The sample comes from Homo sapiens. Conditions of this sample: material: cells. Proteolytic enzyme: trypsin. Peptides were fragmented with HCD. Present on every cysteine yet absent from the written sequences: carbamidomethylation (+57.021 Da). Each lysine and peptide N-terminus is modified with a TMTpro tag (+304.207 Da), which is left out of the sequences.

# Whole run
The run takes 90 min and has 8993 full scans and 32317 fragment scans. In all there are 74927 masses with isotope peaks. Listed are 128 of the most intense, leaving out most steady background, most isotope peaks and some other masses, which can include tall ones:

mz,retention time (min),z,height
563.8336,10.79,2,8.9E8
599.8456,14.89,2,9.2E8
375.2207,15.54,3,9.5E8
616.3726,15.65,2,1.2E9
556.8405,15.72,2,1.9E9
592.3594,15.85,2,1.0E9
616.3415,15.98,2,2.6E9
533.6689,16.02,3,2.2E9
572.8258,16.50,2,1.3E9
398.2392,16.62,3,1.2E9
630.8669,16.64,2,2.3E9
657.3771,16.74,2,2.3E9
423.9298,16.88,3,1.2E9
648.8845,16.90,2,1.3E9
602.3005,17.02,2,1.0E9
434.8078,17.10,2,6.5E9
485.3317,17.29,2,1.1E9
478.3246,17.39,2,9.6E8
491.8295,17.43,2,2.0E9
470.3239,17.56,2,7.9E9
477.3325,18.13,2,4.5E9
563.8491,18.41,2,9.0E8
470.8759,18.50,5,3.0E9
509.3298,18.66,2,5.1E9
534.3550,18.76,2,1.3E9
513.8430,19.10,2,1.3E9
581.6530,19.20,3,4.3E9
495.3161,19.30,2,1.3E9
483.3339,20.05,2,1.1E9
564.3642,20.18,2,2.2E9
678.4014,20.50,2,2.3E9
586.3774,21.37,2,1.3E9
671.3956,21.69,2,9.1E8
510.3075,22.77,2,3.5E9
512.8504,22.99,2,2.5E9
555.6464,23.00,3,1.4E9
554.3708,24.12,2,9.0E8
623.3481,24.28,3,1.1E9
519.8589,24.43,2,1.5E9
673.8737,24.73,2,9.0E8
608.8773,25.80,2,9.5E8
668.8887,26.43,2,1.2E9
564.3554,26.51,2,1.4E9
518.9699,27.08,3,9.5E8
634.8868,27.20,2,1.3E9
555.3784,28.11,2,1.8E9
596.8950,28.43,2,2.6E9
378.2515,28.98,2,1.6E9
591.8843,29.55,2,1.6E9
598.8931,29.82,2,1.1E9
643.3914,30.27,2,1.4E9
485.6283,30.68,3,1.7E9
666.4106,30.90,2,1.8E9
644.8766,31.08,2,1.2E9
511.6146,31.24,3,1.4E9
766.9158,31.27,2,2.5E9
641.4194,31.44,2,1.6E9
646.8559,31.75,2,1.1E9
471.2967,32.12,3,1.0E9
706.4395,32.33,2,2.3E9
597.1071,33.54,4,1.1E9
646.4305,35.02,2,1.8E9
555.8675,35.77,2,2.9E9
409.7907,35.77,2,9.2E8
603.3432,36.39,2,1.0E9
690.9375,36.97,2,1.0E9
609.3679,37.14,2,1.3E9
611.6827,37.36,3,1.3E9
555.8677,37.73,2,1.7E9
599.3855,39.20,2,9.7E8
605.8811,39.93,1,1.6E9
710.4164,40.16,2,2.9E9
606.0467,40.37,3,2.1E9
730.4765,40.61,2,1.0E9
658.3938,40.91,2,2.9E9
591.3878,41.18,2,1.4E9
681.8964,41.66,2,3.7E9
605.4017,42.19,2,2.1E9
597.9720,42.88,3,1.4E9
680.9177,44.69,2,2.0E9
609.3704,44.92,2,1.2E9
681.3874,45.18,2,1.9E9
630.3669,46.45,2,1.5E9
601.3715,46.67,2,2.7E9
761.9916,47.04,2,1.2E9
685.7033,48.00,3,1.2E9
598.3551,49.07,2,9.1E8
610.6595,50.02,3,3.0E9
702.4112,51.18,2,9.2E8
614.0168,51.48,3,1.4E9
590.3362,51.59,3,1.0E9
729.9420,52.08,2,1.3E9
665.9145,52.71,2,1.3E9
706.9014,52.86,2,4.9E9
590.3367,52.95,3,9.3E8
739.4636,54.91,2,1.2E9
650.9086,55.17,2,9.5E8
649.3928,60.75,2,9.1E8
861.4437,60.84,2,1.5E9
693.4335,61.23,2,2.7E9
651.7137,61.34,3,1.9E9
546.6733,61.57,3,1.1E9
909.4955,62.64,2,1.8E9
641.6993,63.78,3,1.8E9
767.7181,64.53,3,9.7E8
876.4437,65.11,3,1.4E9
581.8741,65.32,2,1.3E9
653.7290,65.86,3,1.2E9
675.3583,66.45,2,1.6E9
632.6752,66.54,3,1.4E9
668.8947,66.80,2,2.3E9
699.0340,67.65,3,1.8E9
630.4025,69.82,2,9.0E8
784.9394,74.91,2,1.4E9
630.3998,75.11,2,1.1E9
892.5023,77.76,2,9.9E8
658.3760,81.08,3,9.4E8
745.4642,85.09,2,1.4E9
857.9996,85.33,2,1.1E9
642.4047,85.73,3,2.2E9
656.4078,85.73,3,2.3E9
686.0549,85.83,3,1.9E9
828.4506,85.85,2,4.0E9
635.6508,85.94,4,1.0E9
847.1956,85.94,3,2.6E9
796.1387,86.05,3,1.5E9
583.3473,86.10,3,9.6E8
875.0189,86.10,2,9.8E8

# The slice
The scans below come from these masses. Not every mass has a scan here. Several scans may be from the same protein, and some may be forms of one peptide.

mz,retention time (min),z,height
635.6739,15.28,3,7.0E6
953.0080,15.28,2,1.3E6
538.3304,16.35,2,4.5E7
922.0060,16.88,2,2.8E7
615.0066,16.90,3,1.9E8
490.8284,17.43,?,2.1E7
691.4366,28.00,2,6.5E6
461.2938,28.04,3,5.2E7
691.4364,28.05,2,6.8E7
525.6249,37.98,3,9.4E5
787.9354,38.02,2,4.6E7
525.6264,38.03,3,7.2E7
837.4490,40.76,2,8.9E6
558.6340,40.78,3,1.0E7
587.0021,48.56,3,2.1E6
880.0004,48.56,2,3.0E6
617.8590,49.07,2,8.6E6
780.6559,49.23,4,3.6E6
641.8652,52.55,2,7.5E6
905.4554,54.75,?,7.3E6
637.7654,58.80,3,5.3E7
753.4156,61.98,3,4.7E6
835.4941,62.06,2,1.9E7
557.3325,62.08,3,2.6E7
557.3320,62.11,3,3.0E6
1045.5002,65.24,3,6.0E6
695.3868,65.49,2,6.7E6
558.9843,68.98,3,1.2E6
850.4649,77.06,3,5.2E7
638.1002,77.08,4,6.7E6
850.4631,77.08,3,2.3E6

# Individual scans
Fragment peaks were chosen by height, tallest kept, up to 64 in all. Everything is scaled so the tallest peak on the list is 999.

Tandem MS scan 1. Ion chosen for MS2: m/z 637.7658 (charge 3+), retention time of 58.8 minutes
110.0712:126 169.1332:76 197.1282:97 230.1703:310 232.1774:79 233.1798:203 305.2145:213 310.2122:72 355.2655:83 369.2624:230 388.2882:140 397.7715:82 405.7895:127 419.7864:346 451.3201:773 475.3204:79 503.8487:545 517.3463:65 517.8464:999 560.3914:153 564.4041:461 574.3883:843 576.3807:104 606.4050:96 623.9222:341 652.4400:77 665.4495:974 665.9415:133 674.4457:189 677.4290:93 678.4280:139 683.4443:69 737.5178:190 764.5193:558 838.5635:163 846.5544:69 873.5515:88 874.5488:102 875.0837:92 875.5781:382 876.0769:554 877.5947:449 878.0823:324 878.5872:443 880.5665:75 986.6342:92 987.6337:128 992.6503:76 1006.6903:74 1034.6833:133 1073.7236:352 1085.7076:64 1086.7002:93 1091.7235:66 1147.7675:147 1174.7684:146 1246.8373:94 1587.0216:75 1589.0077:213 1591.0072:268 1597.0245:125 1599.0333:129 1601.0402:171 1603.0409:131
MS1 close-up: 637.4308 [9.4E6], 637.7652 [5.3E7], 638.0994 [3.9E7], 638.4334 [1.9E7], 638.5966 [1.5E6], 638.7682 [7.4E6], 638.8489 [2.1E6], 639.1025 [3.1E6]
Candidates, best first:
1. KTPVIVTLK (0.99)
Source protein: Hypoxia up-regulated protein 1 (HYOU1, Q9Y4L1)
Interpreted peaks: 169.13 (PV-CO internal), 197.13 (PV internal), 305.21 (cleaved tag), 310.21 (PVI internal), 369.26 (b1^2), 419.79 (b2^2), 451.32 (y1), 517.85 (b4^2), 564.40 (y2), 574.39 (b5^2), 623.92 (b6^2), 665.45 (y3), 674.45 (b7^2), 737.52 (b1), 764.52 (y4), 838.56 (b2), 1006.69 (a4), 1034.68 (b4), 1073.72 (y7), 1147.77 (b5), 1174.77 (y8), 1246.84 (b6)

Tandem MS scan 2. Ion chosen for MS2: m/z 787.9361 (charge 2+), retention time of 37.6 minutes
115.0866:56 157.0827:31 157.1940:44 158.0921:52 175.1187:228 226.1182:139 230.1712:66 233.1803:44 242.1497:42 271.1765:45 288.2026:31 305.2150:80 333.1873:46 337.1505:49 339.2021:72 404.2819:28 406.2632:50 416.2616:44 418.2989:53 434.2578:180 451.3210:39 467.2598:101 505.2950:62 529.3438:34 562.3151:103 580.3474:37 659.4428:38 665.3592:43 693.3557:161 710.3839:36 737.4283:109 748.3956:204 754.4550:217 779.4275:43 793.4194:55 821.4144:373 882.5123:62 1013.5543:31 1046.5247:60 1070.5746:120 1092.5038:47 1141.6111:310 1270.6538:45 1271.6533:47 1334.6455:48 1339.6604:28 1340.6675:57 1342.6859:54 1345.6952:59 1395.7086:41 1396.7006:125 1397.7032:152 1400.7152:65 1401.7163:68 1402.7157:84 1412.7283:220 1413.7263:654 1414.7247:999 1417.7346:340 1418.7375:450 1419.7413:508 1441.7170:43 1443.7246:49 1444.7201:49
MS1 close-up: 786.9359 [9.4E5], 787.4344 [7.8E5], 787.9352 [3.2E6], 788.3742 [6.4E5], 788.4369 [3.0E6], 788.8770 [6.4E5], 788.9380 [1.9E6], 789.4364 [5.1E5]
Candidates, best first:
1. EAGMQPQLQIR (0.99)
Source protein: Hypoxia up-regulated protein 1 (HYOU1, Q9Y4L1)
Interpreted peaks: 158.09 (y1-NH3), 175.12 (y1), 271.18 (y2-NH3), 288.20 (y2), 305.22 (cleaved tag), 339.20 (PQL internal), 406.26 (a1), 416.26 (y3), 434.26 (b1), 467.26 (QPQL internal), 505.30 (b2), 529.34 (y4), 562.32 (b3), 580.35 (PQLQI internal), 665.36 (a4), 693.36 (b4), 737.43 (y6-NH3), 754.46 (y6), 779.43 (prec-NH3^2), 793.42 (a5), 821.41 (b5), 882.51 (y7), 1013.55 (y8), 1046.52 (b7), 1070.57 (y9), 1141.61 (y10)

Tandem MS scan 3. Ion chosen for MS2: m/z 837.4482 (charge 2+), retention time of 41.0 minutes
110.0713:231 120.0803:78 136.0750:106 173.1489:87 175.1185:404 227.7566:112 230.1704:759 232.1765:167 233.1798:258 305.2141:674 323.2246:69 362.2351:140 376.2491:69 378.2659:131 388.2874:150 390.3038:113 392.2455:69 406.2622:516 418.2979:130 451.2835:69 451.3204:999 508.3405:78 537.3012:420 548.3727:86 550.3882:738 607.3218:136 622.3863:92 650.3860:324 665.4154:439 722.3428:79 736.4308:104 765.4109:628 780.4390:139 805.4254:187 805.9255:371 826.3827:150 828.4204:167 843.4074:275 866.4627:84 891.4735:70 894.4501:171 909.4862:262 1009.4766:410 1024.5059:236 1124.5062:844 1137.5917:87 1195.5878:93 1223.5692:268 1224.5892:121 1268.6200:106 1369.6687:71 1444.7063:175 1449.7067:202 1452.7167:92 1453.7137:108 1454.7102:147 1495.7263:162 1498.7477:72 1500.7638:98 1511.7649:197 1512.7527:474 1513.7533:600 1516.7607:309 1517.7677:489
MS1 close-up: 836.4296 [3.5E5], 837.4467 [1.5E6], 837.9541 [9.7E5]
Candidates, best first:
1. TMLDEDDVK (0.99)
Source protein: ATP-dependent RNA helicase DHX8 (DHX8, Q14562)
Interpreted peaks: 305.21 (cleaved tag), 378.27 (a1), 406.26 (b1), 451.32 (y1), 537.30 (b2), 550.39 (y2), 622.39 (a3), 650.39 (b3), 665.42 (y3), 765.41 (b4), 780.44 (y4), 866.46 (a5), 891.47 (y5-H2O), 894.45 (b5), 909.49 (y5), 1009.48 (b6), 1024.51 (y6), 1124.51 (b7), 1137.59 (y7), 1223.57 (b8), 1268.62 (y8)

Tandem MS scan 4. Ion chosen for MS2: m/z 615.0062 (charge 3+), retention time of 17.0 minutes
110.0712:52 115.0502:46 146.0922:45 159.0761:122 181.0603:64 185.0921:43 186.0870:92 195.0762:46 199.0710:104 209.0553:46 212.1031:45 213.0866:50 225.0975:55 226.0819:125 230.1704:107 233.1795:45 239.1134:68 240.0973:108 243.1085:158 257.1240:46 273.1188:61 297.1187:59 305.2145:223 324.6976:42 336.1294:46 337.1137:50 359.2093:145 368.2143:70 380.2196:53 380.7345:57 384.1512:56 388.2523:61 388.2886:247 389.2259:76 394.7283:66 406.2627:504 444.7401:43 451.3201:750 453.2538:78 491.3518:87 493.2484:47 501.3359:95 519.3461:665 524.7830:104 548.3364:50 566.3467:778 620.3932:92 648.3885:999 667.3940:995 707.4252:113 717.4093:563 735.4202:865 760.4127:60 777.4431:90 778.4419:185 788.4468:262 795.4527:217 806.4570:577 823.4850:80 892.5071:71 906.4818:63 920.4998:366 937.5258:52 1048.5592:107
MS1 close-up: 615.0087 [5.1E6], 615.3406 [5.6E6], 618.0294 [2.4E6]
Candidates, best first:
1. TIESANQQTDK (0.99)
Source protein: Signal recognition particle subunit SRP72 (SRP72, O76094)
Interpreted peaks: 159.08 (SA internal), 186.09 (AN internal), 243.11 (NQ internal), 257.12 (QQ internal), 273.12 (SAN internal), 305.21 (cleaved tag), 389.23 (y4-H2O^2), 406.26 (b1), 451.32 (y1), 453.25 (y5-H2O^2), 491.35 (a2), 501.34 (b2-H2O), 519.35 (b2), 548.34 (y2-H2O), 566.35 (y2), 620.39 (a3), 648.39 (b3), 667.39 (y3), 707.43 (a4), 717.41 (b4-H2O), 735.42 (b4), 777.44 (y4-H2O), 788.45 (b5-H2O), 795.45 (y4), 806.46 (b5), 892.51 (a6), 906.48 (y5-NH3), 920.50 (b6), 1048.56 (b7)

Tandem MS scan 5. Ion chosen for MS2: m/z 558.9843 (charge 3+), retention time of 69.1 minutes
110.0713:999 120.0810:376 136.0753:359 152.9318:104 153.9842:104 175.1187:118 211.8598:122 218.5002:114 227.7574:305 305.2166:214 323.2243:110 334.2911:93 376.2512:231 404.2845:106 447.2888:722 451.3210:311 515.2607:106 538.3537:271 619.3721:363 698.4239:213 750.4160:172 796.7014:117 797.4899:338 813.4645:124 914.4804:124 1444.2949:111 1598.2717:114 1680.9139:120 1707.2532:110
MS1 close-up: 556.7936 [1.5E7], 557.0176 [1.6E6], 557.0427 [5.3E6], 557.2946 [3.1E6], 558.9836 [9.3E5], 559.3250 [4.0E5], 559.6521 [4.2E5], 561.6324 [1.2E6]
Candidates, best first: no reliable match

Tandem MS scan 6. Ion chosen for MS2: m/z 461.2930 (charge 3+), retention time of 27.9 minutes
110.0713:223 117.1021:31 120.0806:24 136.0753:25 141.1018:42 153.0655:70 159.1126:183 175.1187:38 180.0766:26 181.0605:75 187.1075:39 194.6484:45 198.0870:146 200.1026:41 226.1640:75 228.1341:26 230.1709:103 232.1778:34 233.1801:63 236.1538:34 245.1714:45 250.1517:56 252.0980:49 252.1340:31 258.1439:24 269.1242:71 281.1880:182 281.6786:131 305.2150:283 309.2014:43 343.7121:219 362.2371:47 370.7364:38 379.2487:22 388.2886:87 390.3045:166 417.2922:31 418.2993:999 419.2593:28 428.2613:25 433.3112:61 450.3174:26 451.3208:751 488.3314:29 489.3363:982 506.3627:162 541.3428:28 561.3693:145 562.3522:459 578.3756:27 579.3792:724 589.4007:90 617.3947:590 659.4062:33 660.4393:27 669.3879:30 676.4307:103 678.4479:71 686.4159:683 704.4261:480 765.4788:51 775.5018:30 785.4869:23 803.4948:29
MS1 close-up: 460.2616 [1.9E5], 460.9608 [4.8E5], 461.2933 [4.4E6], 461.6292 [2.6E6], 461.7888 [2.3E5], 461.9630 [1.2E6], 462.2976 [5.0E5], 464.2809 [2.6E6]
Candidates, best first:
1. LAQSVQK (0.99)
Source protein: Hypoxia up-regulated protein 1 (HYOU1, Q9Y4L1)
Interpreted peaks: 159.11 (SV-CO internal), 187.11 (SV internal), 200.10 (AQ internal), 226.16 (y1^2), 228.13 (VQ internal), 281.68 (y2-NH3^2), 305.22 (cleaved tag), 390.30 (a1), 418.30 (b1), 433.31 (y1-H2O), 451.32 (y1), 489.34 (b2), 561.37 (y2-H2O), 562.35 (y2-NH3), 579.38 (y2), 589.40 (a3), 617.39 (b3), 660.44 (y3-H2O), 676.43 (a4), 678.45 (y3), 686.42 (b4-H2O), 704.43 (b4), 765.48 (y4), 775.50 (a5), 785.49 (b5-H2O), 803.49 (b5)

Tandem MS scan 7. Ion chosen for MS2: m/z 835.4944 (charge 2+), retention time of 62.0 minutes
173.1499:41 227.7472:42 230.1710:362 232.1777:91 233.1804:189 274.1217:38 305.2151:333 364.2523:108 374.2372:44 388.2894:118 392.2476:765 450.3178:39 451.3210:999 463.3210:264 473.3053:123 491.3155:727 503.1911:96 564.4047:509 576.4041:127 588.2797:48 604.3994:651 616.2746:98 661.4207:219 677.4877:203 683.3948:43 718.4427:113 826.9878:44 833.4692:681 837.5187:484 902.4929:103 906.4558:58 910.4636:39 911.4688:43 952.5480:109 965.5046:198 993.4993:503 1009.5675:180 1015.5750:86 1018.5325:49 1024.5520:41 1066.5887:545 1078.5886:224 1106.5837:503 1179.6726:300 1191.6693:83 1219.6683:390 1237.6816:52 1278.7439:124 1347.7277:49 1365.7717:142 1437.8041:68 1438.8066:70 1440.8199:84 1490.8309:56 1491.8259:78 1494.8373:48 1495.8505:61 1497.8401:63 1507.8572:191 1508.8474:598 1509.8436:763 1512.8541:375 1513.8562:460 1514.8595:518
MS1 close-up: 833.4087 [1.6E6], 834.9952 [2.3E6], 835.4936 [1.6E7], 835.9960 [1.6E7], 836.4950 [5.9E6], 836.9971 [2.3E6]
Candidates, best first:
1. SVLGGDCLLK (0.99)
Source protein: Tyrosine-protein kinase CSK (CSK, P41240)
Interpreted peaks: 274.12 (CL internal), 305.22 (cleaved tag), 364.25 (a1), 392.25 (b1), 451.32 (y1), 463.32 (a2), 473.31 (b2-H2O), 491.32 (b2), 564.40 (y2), 576.40 (a3), 604.40 (b3), 661.42 (b4), 677.49 (y3), 718.44 (b5), 826.99 (prec-NH3^2), 833.47 (b6), 837.52 (y4), 952.55 (y5), 965.50 (a7), 993.50 (b7), 1009.57 (y6), 1066.59 (y7), 1078.59 (a8), 1106.58 (b8), 1179.67 (y8), 1191.67 (a9), 1219.67 (b9), 1278.74 (y9)

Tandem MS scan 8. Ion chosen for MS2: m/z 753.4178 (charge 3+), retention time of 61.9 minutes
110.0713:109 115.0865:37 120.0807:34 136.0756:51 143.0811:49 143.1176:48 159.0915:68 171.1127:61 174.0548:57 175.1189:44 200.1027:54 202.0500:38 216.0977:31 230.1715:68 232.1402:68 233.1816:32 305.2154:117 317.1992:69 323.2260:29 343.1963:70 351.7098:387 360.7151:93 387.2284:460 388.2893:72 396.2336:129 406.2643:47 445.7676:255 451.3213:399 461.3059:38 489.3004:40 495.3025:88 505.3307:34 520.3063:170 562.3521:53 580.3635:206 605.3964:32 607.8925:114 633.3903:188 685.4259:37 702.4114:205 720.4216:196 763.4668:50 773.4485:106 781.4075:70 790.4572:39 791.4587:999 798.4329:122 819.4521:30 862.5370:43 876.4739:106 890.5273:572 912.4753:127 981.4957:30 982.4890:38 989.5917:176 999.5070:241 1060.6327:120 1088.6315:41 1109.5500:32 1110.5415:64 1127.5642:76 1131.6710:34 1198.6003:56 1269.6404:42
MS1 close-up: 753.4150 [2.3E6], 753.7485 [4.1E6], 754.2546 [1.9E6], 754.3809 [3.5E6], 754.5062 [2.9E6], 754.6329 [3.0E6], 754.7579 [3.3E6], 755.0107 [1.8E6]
Candidates, best first:
1. TNLSAVVAAQSNW(diox)EK (0.90)
Source protein: Signal recognition particle subunit SRP72 (SRP72, O76094)
Interpreted peaks: 115.09 (AA-CO internal), 143.08 (AA internal), 143.12 (AV-CO internal), 159.09 (imm(W)), 171.11 (AV internal), 200.10 (AQ internal), 216.10 (QS internal), 305.22 (cleaved tag), 406.26 (b1), 451.32 (y1), 520.31 (b2), 562.35 (y2-H2O), 580.36 (y2), 605.40 (a3), 633.39 (b3), 702.41 (b4-H2O), 720.42 (b4), 763.47 (a5), 773.45 (b5-H2O), 781.41 (y3-NH3), 791.46 (b5), 798.43 (y3), 862.54 (a6), 890.53 (b6), 912.48 (y4), 981.50 (y5-H2O), 982.49 (y5-NH3), 989.59 (b7), 999.51 (y5), 1060.63 (b8), 1109.55 (y6-H2O), 1110.54 (y6-NH3), 1127.56 (y6), 1131.67 (b9), 1198.60 (y7), 1269.64 (y8)

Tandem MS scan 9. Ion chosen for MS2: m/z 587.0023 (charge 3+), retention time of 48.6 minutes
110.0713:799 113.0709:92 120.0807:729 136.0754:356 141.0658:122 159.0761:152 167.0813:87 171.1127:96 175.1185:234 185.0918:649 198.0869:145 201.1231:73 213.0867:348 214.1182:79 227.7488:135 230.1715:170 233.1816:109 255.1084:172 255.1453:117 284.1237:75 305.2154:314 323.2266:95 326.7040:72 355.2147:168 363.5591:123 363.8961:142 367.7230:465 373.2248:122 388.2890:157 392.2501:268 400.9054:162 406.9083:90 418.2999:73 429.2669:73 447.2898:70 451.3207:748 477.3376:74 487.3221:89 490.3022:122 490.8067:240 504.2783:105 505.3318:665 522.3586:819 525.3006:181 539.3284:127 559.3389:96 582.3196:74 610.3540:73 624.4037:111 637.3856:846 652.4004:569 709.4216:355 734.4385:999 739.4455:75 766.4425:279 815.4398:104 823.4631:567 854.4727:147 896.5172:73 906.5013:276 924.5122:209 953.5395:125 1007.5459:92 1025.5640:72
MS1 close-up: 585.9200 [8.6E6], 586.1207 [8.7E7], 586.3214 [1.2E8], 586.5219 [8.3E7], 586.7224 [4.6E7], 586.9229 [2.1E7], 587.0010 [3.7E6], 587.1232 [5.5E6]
Candidates, best first:
1. SLFGGGTTPDAK (0.99)
Source protein: Hypoxia up-regulated protein 1 (HYOU1, Q9Y4L1)
Interpreted peaks: 120.08 (imm(F)), 141.07 (GT-H2O internal), 159.08 (GT internal), 185.09 (PD-CO internal), 213.09 (PD internal), 284.12 (PDA internal), 305.22 (cleaved tag), 367.72 (y4^2), 392.25 (b1), 451.32 (y1), 477.34 (a2), 487.32 (b2-H2O), 505.33 (b2), 522.36 (y2), 624.40 (a3), 637.39 (y3), 652.40 (b3), 709.42 (b4), 734.44 (y4), 766.44 (b5), 823.46 (b6), 896.52 (a7), 906.50 (b7-H2O), 924.51 (b7), 1007.55 (b8-H2O), 1025.56 (b8)

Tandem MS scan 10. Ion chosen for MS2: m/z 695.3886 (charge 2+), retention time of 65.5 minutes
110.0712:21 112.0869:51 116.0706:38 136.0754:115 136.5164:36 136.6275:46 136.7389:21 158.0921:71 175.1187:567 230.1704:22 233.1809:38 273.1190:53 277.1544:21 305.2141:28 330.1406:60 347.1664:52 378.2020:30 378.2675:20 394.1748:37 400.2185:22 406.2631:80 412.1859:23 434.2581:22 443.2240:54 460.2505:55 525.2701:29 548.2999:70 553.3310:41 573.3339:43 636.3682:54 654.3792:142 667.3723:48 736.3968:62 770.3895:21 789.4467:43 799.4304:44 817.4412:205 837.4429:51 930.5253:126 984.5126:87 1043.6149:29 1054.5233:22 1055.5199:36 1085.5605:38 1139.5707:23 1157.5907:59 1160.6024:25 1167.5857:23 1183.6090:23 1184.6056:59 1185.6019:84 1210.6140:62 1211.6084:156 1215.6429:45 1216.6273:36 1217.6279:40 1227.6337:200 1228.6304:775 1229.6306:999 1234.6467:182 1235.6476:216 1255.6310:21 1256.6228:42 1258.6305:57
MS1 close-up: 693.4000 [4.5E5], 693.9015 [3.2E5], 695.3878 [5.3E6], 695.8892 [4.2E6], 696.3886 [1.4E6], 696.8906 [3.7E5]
Candidates, best first:
1. TFTYLLGDR (0.99)
Source protein: Persulfide dioxygenase ETHE1, mitochondrial (ETHE1, O95571)
Interpreted peaks: 112.09 (imm(R-NH3)), 136.08 (imm(Y)), 158.09 (y1-NH3), 175.12 (y1), 273.12 (y2-NH3), 305.21 (cleaved tag), 330.14 (y3-NH3), 347.17 (y3), 378.20 (TYL internal), 378.27 (a1), 394.17 (FTY-H2O internal), 406.26 (b1), 412.19 (FTY internal), 443.22 (y4-NH3), 460.25 (y4), 525.27 (FTYL internal), 553.33 (b2), 573.33 (y5), 636.37 (b3-H2O), 654.38 (b3), 736.40 (y6), 789.45 (a4), 799.43 (b4-H2O), 817.44 (b4), 837.44 (y7), 930.53 (b5), 984.51 (y8), 1043.61 (b6)

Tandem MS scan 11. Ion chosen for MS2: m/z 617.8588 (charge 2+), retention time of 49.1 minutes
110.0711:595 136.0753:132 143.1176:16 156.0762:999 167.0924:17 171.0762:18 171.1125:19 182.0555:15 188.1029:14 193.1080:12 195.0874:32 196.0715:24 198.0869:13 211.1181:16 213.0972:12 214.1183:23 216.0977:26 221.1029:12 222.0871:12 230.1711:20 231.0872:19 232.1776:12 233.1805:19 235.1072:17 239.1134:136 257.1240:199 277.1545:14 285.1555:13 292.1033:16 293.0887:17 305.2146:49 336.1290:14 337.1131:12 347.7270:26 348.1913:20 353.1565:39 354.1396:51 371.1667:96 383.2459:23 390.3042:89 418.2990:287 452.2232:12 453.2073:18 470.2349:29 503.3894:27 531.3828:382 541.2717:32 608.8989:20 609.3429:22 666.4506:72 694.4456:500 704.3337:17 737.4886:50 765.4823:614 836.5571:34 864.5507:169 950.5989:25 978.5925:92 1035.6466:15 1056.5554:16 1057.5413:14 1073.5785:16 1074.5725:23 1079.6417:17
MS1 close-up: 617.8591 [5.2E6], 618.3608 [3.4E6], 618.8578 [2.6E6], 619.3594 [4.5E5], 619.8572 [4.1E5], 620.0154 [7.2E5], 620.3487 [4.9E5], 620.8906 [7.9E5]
Candidates, best first:
1. LLYAVNTH (0.99)
Source protein: Persulfide dioxygenase ETHE1, mitochondrial (ETHE1, O95571)
Interpreted peaks: 110.07 (imm(H)), 136.08 (imm(Y)), 143.12 (AV-CO internal), 156.08 (y1), 171.11 (AV internal), 188.10 (NT-CO internal), 198.09 (NT-H2O internal), 214.12 (VN internal), 216.10 (NT internal), 235.11 (YA internal), 239.11 (y2-H2O), 257.12 (y2), 277.15 (LY internal), 285.16 (AVN internal), 305.21 (cleaved tag), 348.19 (LYA internal), 353.16 (y3-H2O), 354.14 (y3-NH3), 371.17 (y3), 390.30 (a1), 418.30 (b1), 452.22 (y4-H2O), 453.21 (y4-NH3), 470.23 (y4), 503.39 (a2), 531.38 (b2), 541.27 (y5), 609.34 (prec-NH3^2), 666.45 (a3), 694.45 (b3), 704.33 (y6), 737.49 (a4), 765.48 (b4), 836.56 (a5), 864.55 (b5), 950.60 (a6), 978.59 (b6), 1079.64 (b7)

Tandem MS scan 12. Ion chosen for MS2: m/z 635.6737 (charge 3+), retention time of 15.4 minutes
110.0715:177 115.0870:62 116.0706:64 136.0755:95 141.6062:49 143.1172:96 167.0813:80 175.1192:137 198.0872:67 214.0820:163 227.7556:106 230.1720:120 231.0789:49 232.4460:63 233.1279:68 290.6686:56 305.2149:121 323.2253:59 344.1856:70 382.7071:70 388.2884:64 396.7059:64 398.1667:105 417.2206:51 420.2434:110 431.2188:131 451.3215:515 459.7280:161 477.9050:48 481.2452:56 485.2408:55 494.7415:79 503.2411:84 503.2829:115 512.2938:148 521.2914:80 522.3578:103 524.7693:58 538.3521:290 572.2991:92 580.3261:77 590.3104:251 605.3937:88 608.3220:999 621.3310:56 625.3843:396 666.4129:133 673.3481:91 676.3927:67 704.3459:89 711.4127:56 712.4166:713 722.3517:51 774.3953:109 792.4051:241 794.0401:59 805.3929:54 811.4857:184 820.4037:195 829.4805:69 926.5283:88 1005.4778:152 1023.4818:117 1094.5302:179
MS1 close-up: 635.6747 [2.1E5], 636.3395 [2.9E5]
Candidates, best first:
1. DTSPSSGSAVSSSK (0.99)
Source protein: Periphilin-1 (PPHLN1, Q8NEY8)
Interpreted peaks: 305.21 (cleaved tag), 420.24 (b1), 451.32 (y1), 503.28 (b2-H2O), 521.29 (b2), 538.35 (y2), 580.33 (a3), 590.31 (b3-H2O), 608.32 (b3), 625.38 (y3), 712.42 (y4), 774.40 (b5-H2O), 792.41 (b5), 811.49 (y5), 1005.48 (b8-H2O), 1094.53 (b9)

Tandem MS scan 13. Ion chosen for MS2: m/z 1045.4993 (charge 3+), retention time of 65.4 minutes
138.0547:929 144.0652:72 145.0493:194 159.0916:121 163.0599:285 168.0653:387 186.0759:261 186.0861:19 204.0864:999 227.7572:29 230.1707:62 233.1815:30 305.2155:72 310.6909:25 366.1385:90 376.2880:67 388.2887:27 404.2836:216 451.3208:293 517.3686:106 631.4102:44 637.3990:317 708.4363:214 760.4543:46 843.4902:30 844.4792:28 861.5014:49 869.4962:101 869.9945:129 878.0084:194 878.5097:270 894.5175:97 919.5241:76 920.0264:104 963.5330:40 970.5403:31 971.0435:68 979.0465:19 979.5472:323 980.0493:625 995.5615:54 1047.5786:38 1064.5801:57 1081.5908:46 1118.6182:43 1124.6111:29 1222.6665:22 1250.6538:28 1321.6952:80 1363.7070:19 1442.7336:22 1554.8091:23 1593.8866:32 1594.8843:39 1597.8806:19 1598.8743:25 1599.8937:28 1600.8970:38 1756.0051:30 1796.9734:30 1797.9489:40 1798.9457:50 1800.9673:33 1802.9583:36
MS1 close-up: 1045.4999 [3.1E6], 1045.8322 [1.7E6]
Candidates, best first:
1. VIN(HexNAc2Hex6)ETWAWK with an M+1 precursor (0.90)
Source protein: Hypoxia up-regulated protein 1 (HYOU1, Q9Y4L1)
Interpreted peaks: 138.05 (HexNAc fragment oxonium), 144.07 (HexNAc fragment oxonium), 159.09 (imm(W)), 168.07 (HexNAc-2H2O oxonium), 186.08 (HexNAc-H2O oxonium), 204.09 (HexNAc oxonium), 305.22 (cleaved tag), 310.69 (y2-NH3^2), 366.14 (HexHexNAc oxonium), 376.29 (a1), 404.28 (b1), 451.32 (y1), 517.37 (b2), 631.41 (b3), 637.40 (y2), 708.44 (y3), 760.45 (b4), 843.49 (b5-H2O), 844.48 (b5-NH3), 861.50 (b5), 878.01 (Y0^2), 878.51 (Y0^2 isotope), 894.52 (y4), 979.55 (Y1^2), 980.05 (Y1^2 isotope), 995.56 (y5), 1047.58 (b6), 1118.62 (b7), 1124.61 (y6)

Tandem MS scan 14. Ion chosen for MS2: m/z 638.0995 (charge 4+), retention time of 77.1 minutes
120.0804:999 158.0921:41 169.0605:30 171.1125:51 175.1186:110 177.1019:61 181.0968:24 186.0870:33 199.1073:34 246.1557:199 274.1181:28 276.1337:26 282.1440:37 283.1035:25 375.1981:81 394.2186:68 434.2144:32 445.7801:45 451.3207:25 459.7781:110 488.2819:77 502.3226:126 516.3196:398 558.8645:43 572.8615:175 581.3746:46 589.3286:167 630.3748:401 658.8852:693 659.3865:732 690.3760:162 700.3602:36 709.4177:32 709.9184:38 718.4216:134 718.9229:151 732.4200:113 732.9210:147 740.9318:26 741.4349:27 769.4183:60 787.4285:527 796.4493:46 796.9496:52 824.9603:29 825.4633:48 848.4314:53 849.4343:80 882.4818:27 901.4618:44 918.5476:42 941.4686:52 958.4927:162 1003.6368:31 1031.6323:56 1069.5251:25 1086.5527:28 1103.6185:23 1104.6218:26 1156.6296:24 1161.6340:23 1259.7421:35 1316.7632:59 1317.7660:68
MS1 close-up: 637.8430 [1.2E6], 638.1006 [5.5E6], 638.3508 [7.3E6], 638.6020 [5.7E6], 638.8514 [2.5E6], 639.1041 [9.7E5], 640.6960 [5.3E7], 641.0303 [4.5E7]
Candidates, best first:
1. RPVGGFLLDGFQGNPTTLEAR (0.99)
Source protein: Queuine tRNA-ribosyltransferase accessory subunit 2 (QTRT2, Q9H974)
Interpreted peaks: 120.08 (imm(F)), 158.09 (y1-NH3), 171.11 (PT-CO internal), 175.12 (y1), 181.10 (PT-H2O internal), 186.09 (QG internal), 199.11 (PT internal), 246.16 (y2), 276.13 (FQ internal), 375.20 (y3), 394.22 (y7^2), 459.78 (b6^2), 488.28 (y4), 516.32 (b7^2), 572.86 (b8^2), 589.33 (y5), 630.37 (b9^2), 658.89 (b10^2), 659.39 (b10^2 isotope), 690.38 (y6), 732.42 (b11^2), 732.92 (b11^2 isotope), 769.42 (y7-H2O), 787.43 (y7), 796.45 (b12^2), 796.95 (b12^2 isotope), 824.96 (b13^2), 825.46 (b13^2 isotope), 918.55 (b6), 941.47 (y9-NH3), 958.49 (y9), 1003.64 (a7), 1031.63 (b7), 1069.53 (y10-NH3), 1086.55 (y10), 1259.74 (b9), 1316.76 (b10), 1317.77 (b10 isotope)

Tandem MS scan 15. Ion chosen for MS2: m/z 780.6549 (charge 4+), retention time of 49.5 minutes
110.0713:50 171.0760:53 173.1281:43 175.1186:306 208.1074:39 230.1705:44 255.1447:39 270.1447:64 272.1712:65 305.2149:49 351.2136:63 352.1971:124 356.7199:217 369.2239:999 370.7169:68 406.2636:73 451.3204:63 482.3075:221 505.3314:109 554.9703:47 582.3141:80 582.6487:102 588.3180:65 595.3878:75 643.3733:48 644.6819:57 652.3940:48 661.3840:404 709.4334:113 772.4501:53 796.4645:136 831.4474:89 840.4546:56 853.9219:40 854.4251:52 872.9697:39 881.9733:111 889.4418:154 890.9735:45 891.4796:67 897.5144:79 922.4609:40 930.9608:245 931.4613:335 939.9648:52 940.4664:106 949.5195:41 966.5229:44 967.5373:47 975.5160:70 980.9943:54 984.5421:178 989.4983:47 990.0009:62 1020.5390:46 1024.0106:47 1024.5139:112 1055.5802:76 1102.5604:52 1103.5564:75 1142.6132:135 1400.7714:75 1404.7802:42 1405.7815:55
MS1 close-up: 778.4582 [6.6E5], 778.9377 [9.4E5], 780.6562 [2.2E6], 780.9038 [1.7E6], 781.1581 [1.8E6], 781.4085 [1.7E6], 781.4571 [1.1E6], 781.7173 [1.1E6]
Candidates, best first:
1. TVSS(ph)PPTSPRPGSAATVSASTSNIIPPR (0.65)
2. TVS(ph)SPPTSPRPGSAATVSASTSNIIPPR (0.20)
3. TVSSPPTS(ph)PRPGSAATVSASTSNIIPPR (0.10)
Positional isomers that this scan does not fully resolve.
Source protein: Signal recognition particle subunit SRP72 (SRP72, O76094)
Interpreted peaks, taking the likeliest candidate: 175.12 (y1), 255.14 (y2-NH3), 272.17 (y2), 305.21 (cleaved tag), 351.21 (y3-H2O), 352.20 (y3-NH3), 369.22 (y3), 406.26 (b1), 482.31 (y4), 505.33 (b2), 595.39 (y5), 661.38 (b4-H3PO4), 709.43 (y6), 796.46 (y7), 840.45 (b15-H3PO4^2), 853.92 (b14^2), 854.43 (b14^2 isotope), 889.44 (b15^2), 890.97 (b16-H3PO4^2), 891.48 (b16-H3PO4^2 isotope), 897.51 (y8), 930.96 (b16-H2O^2), 931.46 (b16-H2O^2 isotope), 939.96 (b16^2), 940.47 (b16^2 isotope), 980.99 (b17-NH3^2), 984.54 (y9), 989.50 (b17^2), 990.00 (b17^2 isotope), 1024.01 (b18-H2O^2), 1024.51 (b18-H2O^2 isotope), 1055.58 (y10), 1142.61 (y11)

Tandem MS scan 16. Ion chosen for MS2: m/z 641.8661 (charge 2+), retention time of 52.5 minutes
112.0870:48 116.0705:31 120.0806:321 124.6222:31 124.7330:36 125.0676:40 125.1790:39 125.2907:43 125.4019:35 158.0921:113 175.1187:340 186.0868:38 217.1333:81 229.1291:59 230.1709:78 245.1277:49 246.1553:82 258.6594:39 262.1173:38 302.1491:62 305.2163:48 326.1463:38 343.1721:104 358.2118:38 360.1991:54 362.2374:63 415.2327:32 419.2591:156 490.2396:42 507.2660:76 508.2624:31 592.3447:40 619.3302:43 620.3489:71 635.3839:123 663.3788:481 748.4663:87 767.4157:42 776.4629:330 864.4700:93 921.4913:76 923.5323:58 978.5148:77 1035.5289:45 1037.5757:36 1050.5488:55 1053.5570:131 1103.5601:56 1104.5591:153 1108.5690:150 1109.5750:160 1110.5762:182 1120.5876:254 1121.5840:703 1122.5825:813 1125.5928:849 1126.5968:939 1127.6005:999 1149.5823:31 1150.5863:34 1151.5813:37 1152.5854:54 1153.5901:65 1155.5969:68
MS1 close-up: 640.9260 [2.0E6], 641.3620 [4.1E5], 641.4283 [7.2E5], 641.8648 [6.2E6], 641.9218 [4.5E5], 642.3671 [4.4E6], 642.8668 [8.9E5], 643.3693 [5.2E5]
Candidates, best first:
1. GGPFLFNAR (0.99)
Source protein: Protein PRR14L (PRR14L, Q5THK1)
Interpreted peaks: 112.09 (imm(R-NH3)), 120.08 (imm(F)), 158.09 (y1-NH3), 175.12 (y1), 229.13 (y2-NH3), 246.16 (y2), 302.15 (GPF internal), 305.22 (cleaved tag), 343.17 (y3-NH3), 358.21 (PFL internal), 360.20 (y3), 362.24 (b1), 415.23 (GPFL internal), 419.26 (b2), 490.24 (y4-NH3), 507.27 (y4), 620.35 (y5), 635.38 (a4), 663.38 (b4), 748.47 (a5), 767.42 (y6), 776.46 (b5), 864.47 (y7), 921.49 (y8), 923.53 (b6), 1037.58 (b7)

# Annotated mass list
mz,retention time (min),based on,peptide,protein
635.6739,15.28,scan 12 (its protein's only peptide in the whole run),DTSPSSGSAVSSSK,PPHLN1 (rests on one peptide)
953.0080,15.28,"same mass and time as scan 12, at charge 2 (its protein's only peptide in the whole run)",DTSPSSGSAVSSSK,PPHLN1 (rests on one peptide)
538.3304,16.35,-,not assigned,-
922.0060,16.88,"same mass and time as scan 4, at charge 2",TIESANQQTDK,SRP72
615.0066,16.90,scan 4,TIESANQQTDK,SRP72
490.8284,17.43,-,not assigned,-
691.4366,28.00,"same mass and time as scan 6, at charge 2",LAQSVQK,HYOU1
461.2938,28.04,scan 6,LAQSVQK,HYOU1
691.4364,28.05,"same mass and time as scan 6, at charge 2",LAQSVQK,HYOU1
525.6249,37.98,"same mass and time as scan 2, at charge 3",EAGMQPQLQIR,HYOU1
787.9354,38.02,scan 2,EAGMQPQLQIR,HYOU1
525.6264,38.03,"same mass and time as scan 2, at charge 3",EAGMQPQLQIR,HYOU1
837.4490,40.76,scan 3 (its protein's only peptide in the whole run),TMLDEDDVK,DHX8 (rests on one peptide)
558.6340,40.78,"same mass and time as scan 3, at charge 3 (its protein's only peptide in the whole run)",TMLDEDDVK,DHX8 (rests on one peptide)
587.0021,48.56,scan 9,SLFGGGTTPDAK,HYOU1
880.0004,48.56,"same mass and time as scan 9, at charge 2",SLFGGGTTPDAK,HYOU1
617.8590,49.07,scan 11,LLYAVNTH,ETHE1
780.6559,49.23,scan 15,TVSS(ph)PPTSPRPGSAATVSASTSNIIPPR (site uncertain),SRP72
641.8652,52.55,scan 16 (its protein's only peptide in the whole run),GGPFLFNAR,PRR14L (rests on one peptide)
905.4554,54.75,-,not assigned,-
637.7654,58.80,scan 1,KTPVIVTLK,HYOU1
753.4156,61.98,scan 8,TNLSAVVAAQSNW(diox)EK,SRP72
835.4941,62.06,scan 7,SVLGGDCLLK,CSK
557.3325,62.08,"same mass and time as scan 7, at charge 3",SVLGGDCLLK,CSK
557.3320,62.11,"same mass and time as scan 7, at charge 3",SVLGGDCLLK,CSK
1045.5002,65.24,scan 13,VIN(HexNAc2Hex6)ETWAWK with an M+1 precursor,HYOU1
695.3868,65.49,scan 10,TFTYLLGDR,ETHE1
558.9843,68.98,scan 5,not assigned,-
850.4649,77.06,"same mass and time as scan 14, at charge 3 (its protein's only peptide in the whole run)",RPVGGFLLDGFQGNPTTLEAR,QTRT2 (rests on one peptide)
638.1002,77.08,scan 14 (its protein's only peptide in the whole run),RPVGGFLLDGFQGNPTTLEAR,QTRT2 (rests on one peptide)
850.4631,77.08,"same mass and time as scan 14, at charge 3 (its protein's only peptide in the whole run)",RPVGGFLLDGFQGNPTTLEAR,QTRT2 (rests on one peptide)

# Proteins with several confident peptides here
- Scans 1, 2, 6, 9 and 13: 5 peptides of Hypoxia up-regulated protein 1 (HYOU1, Q9Y4L1). These scans cover residues 67-75, 252-262, 583-594, 716-722 and 860-868 of its 999 residues.
- Scans 4, 8 and 15: 3 peptides of Signal recognition particle subunit SRP72 (SRP72, O76094). These scans cover residues 100-110, 149-163 and 618-645 of its 671 residues.
- Scans 10 and 11: 2 peptides of Persulfide dioxygenase ETHE1, mitochondrial (ETHE1, O95571). These scans cover residues 35-43 and 72-79 of its 254 residues.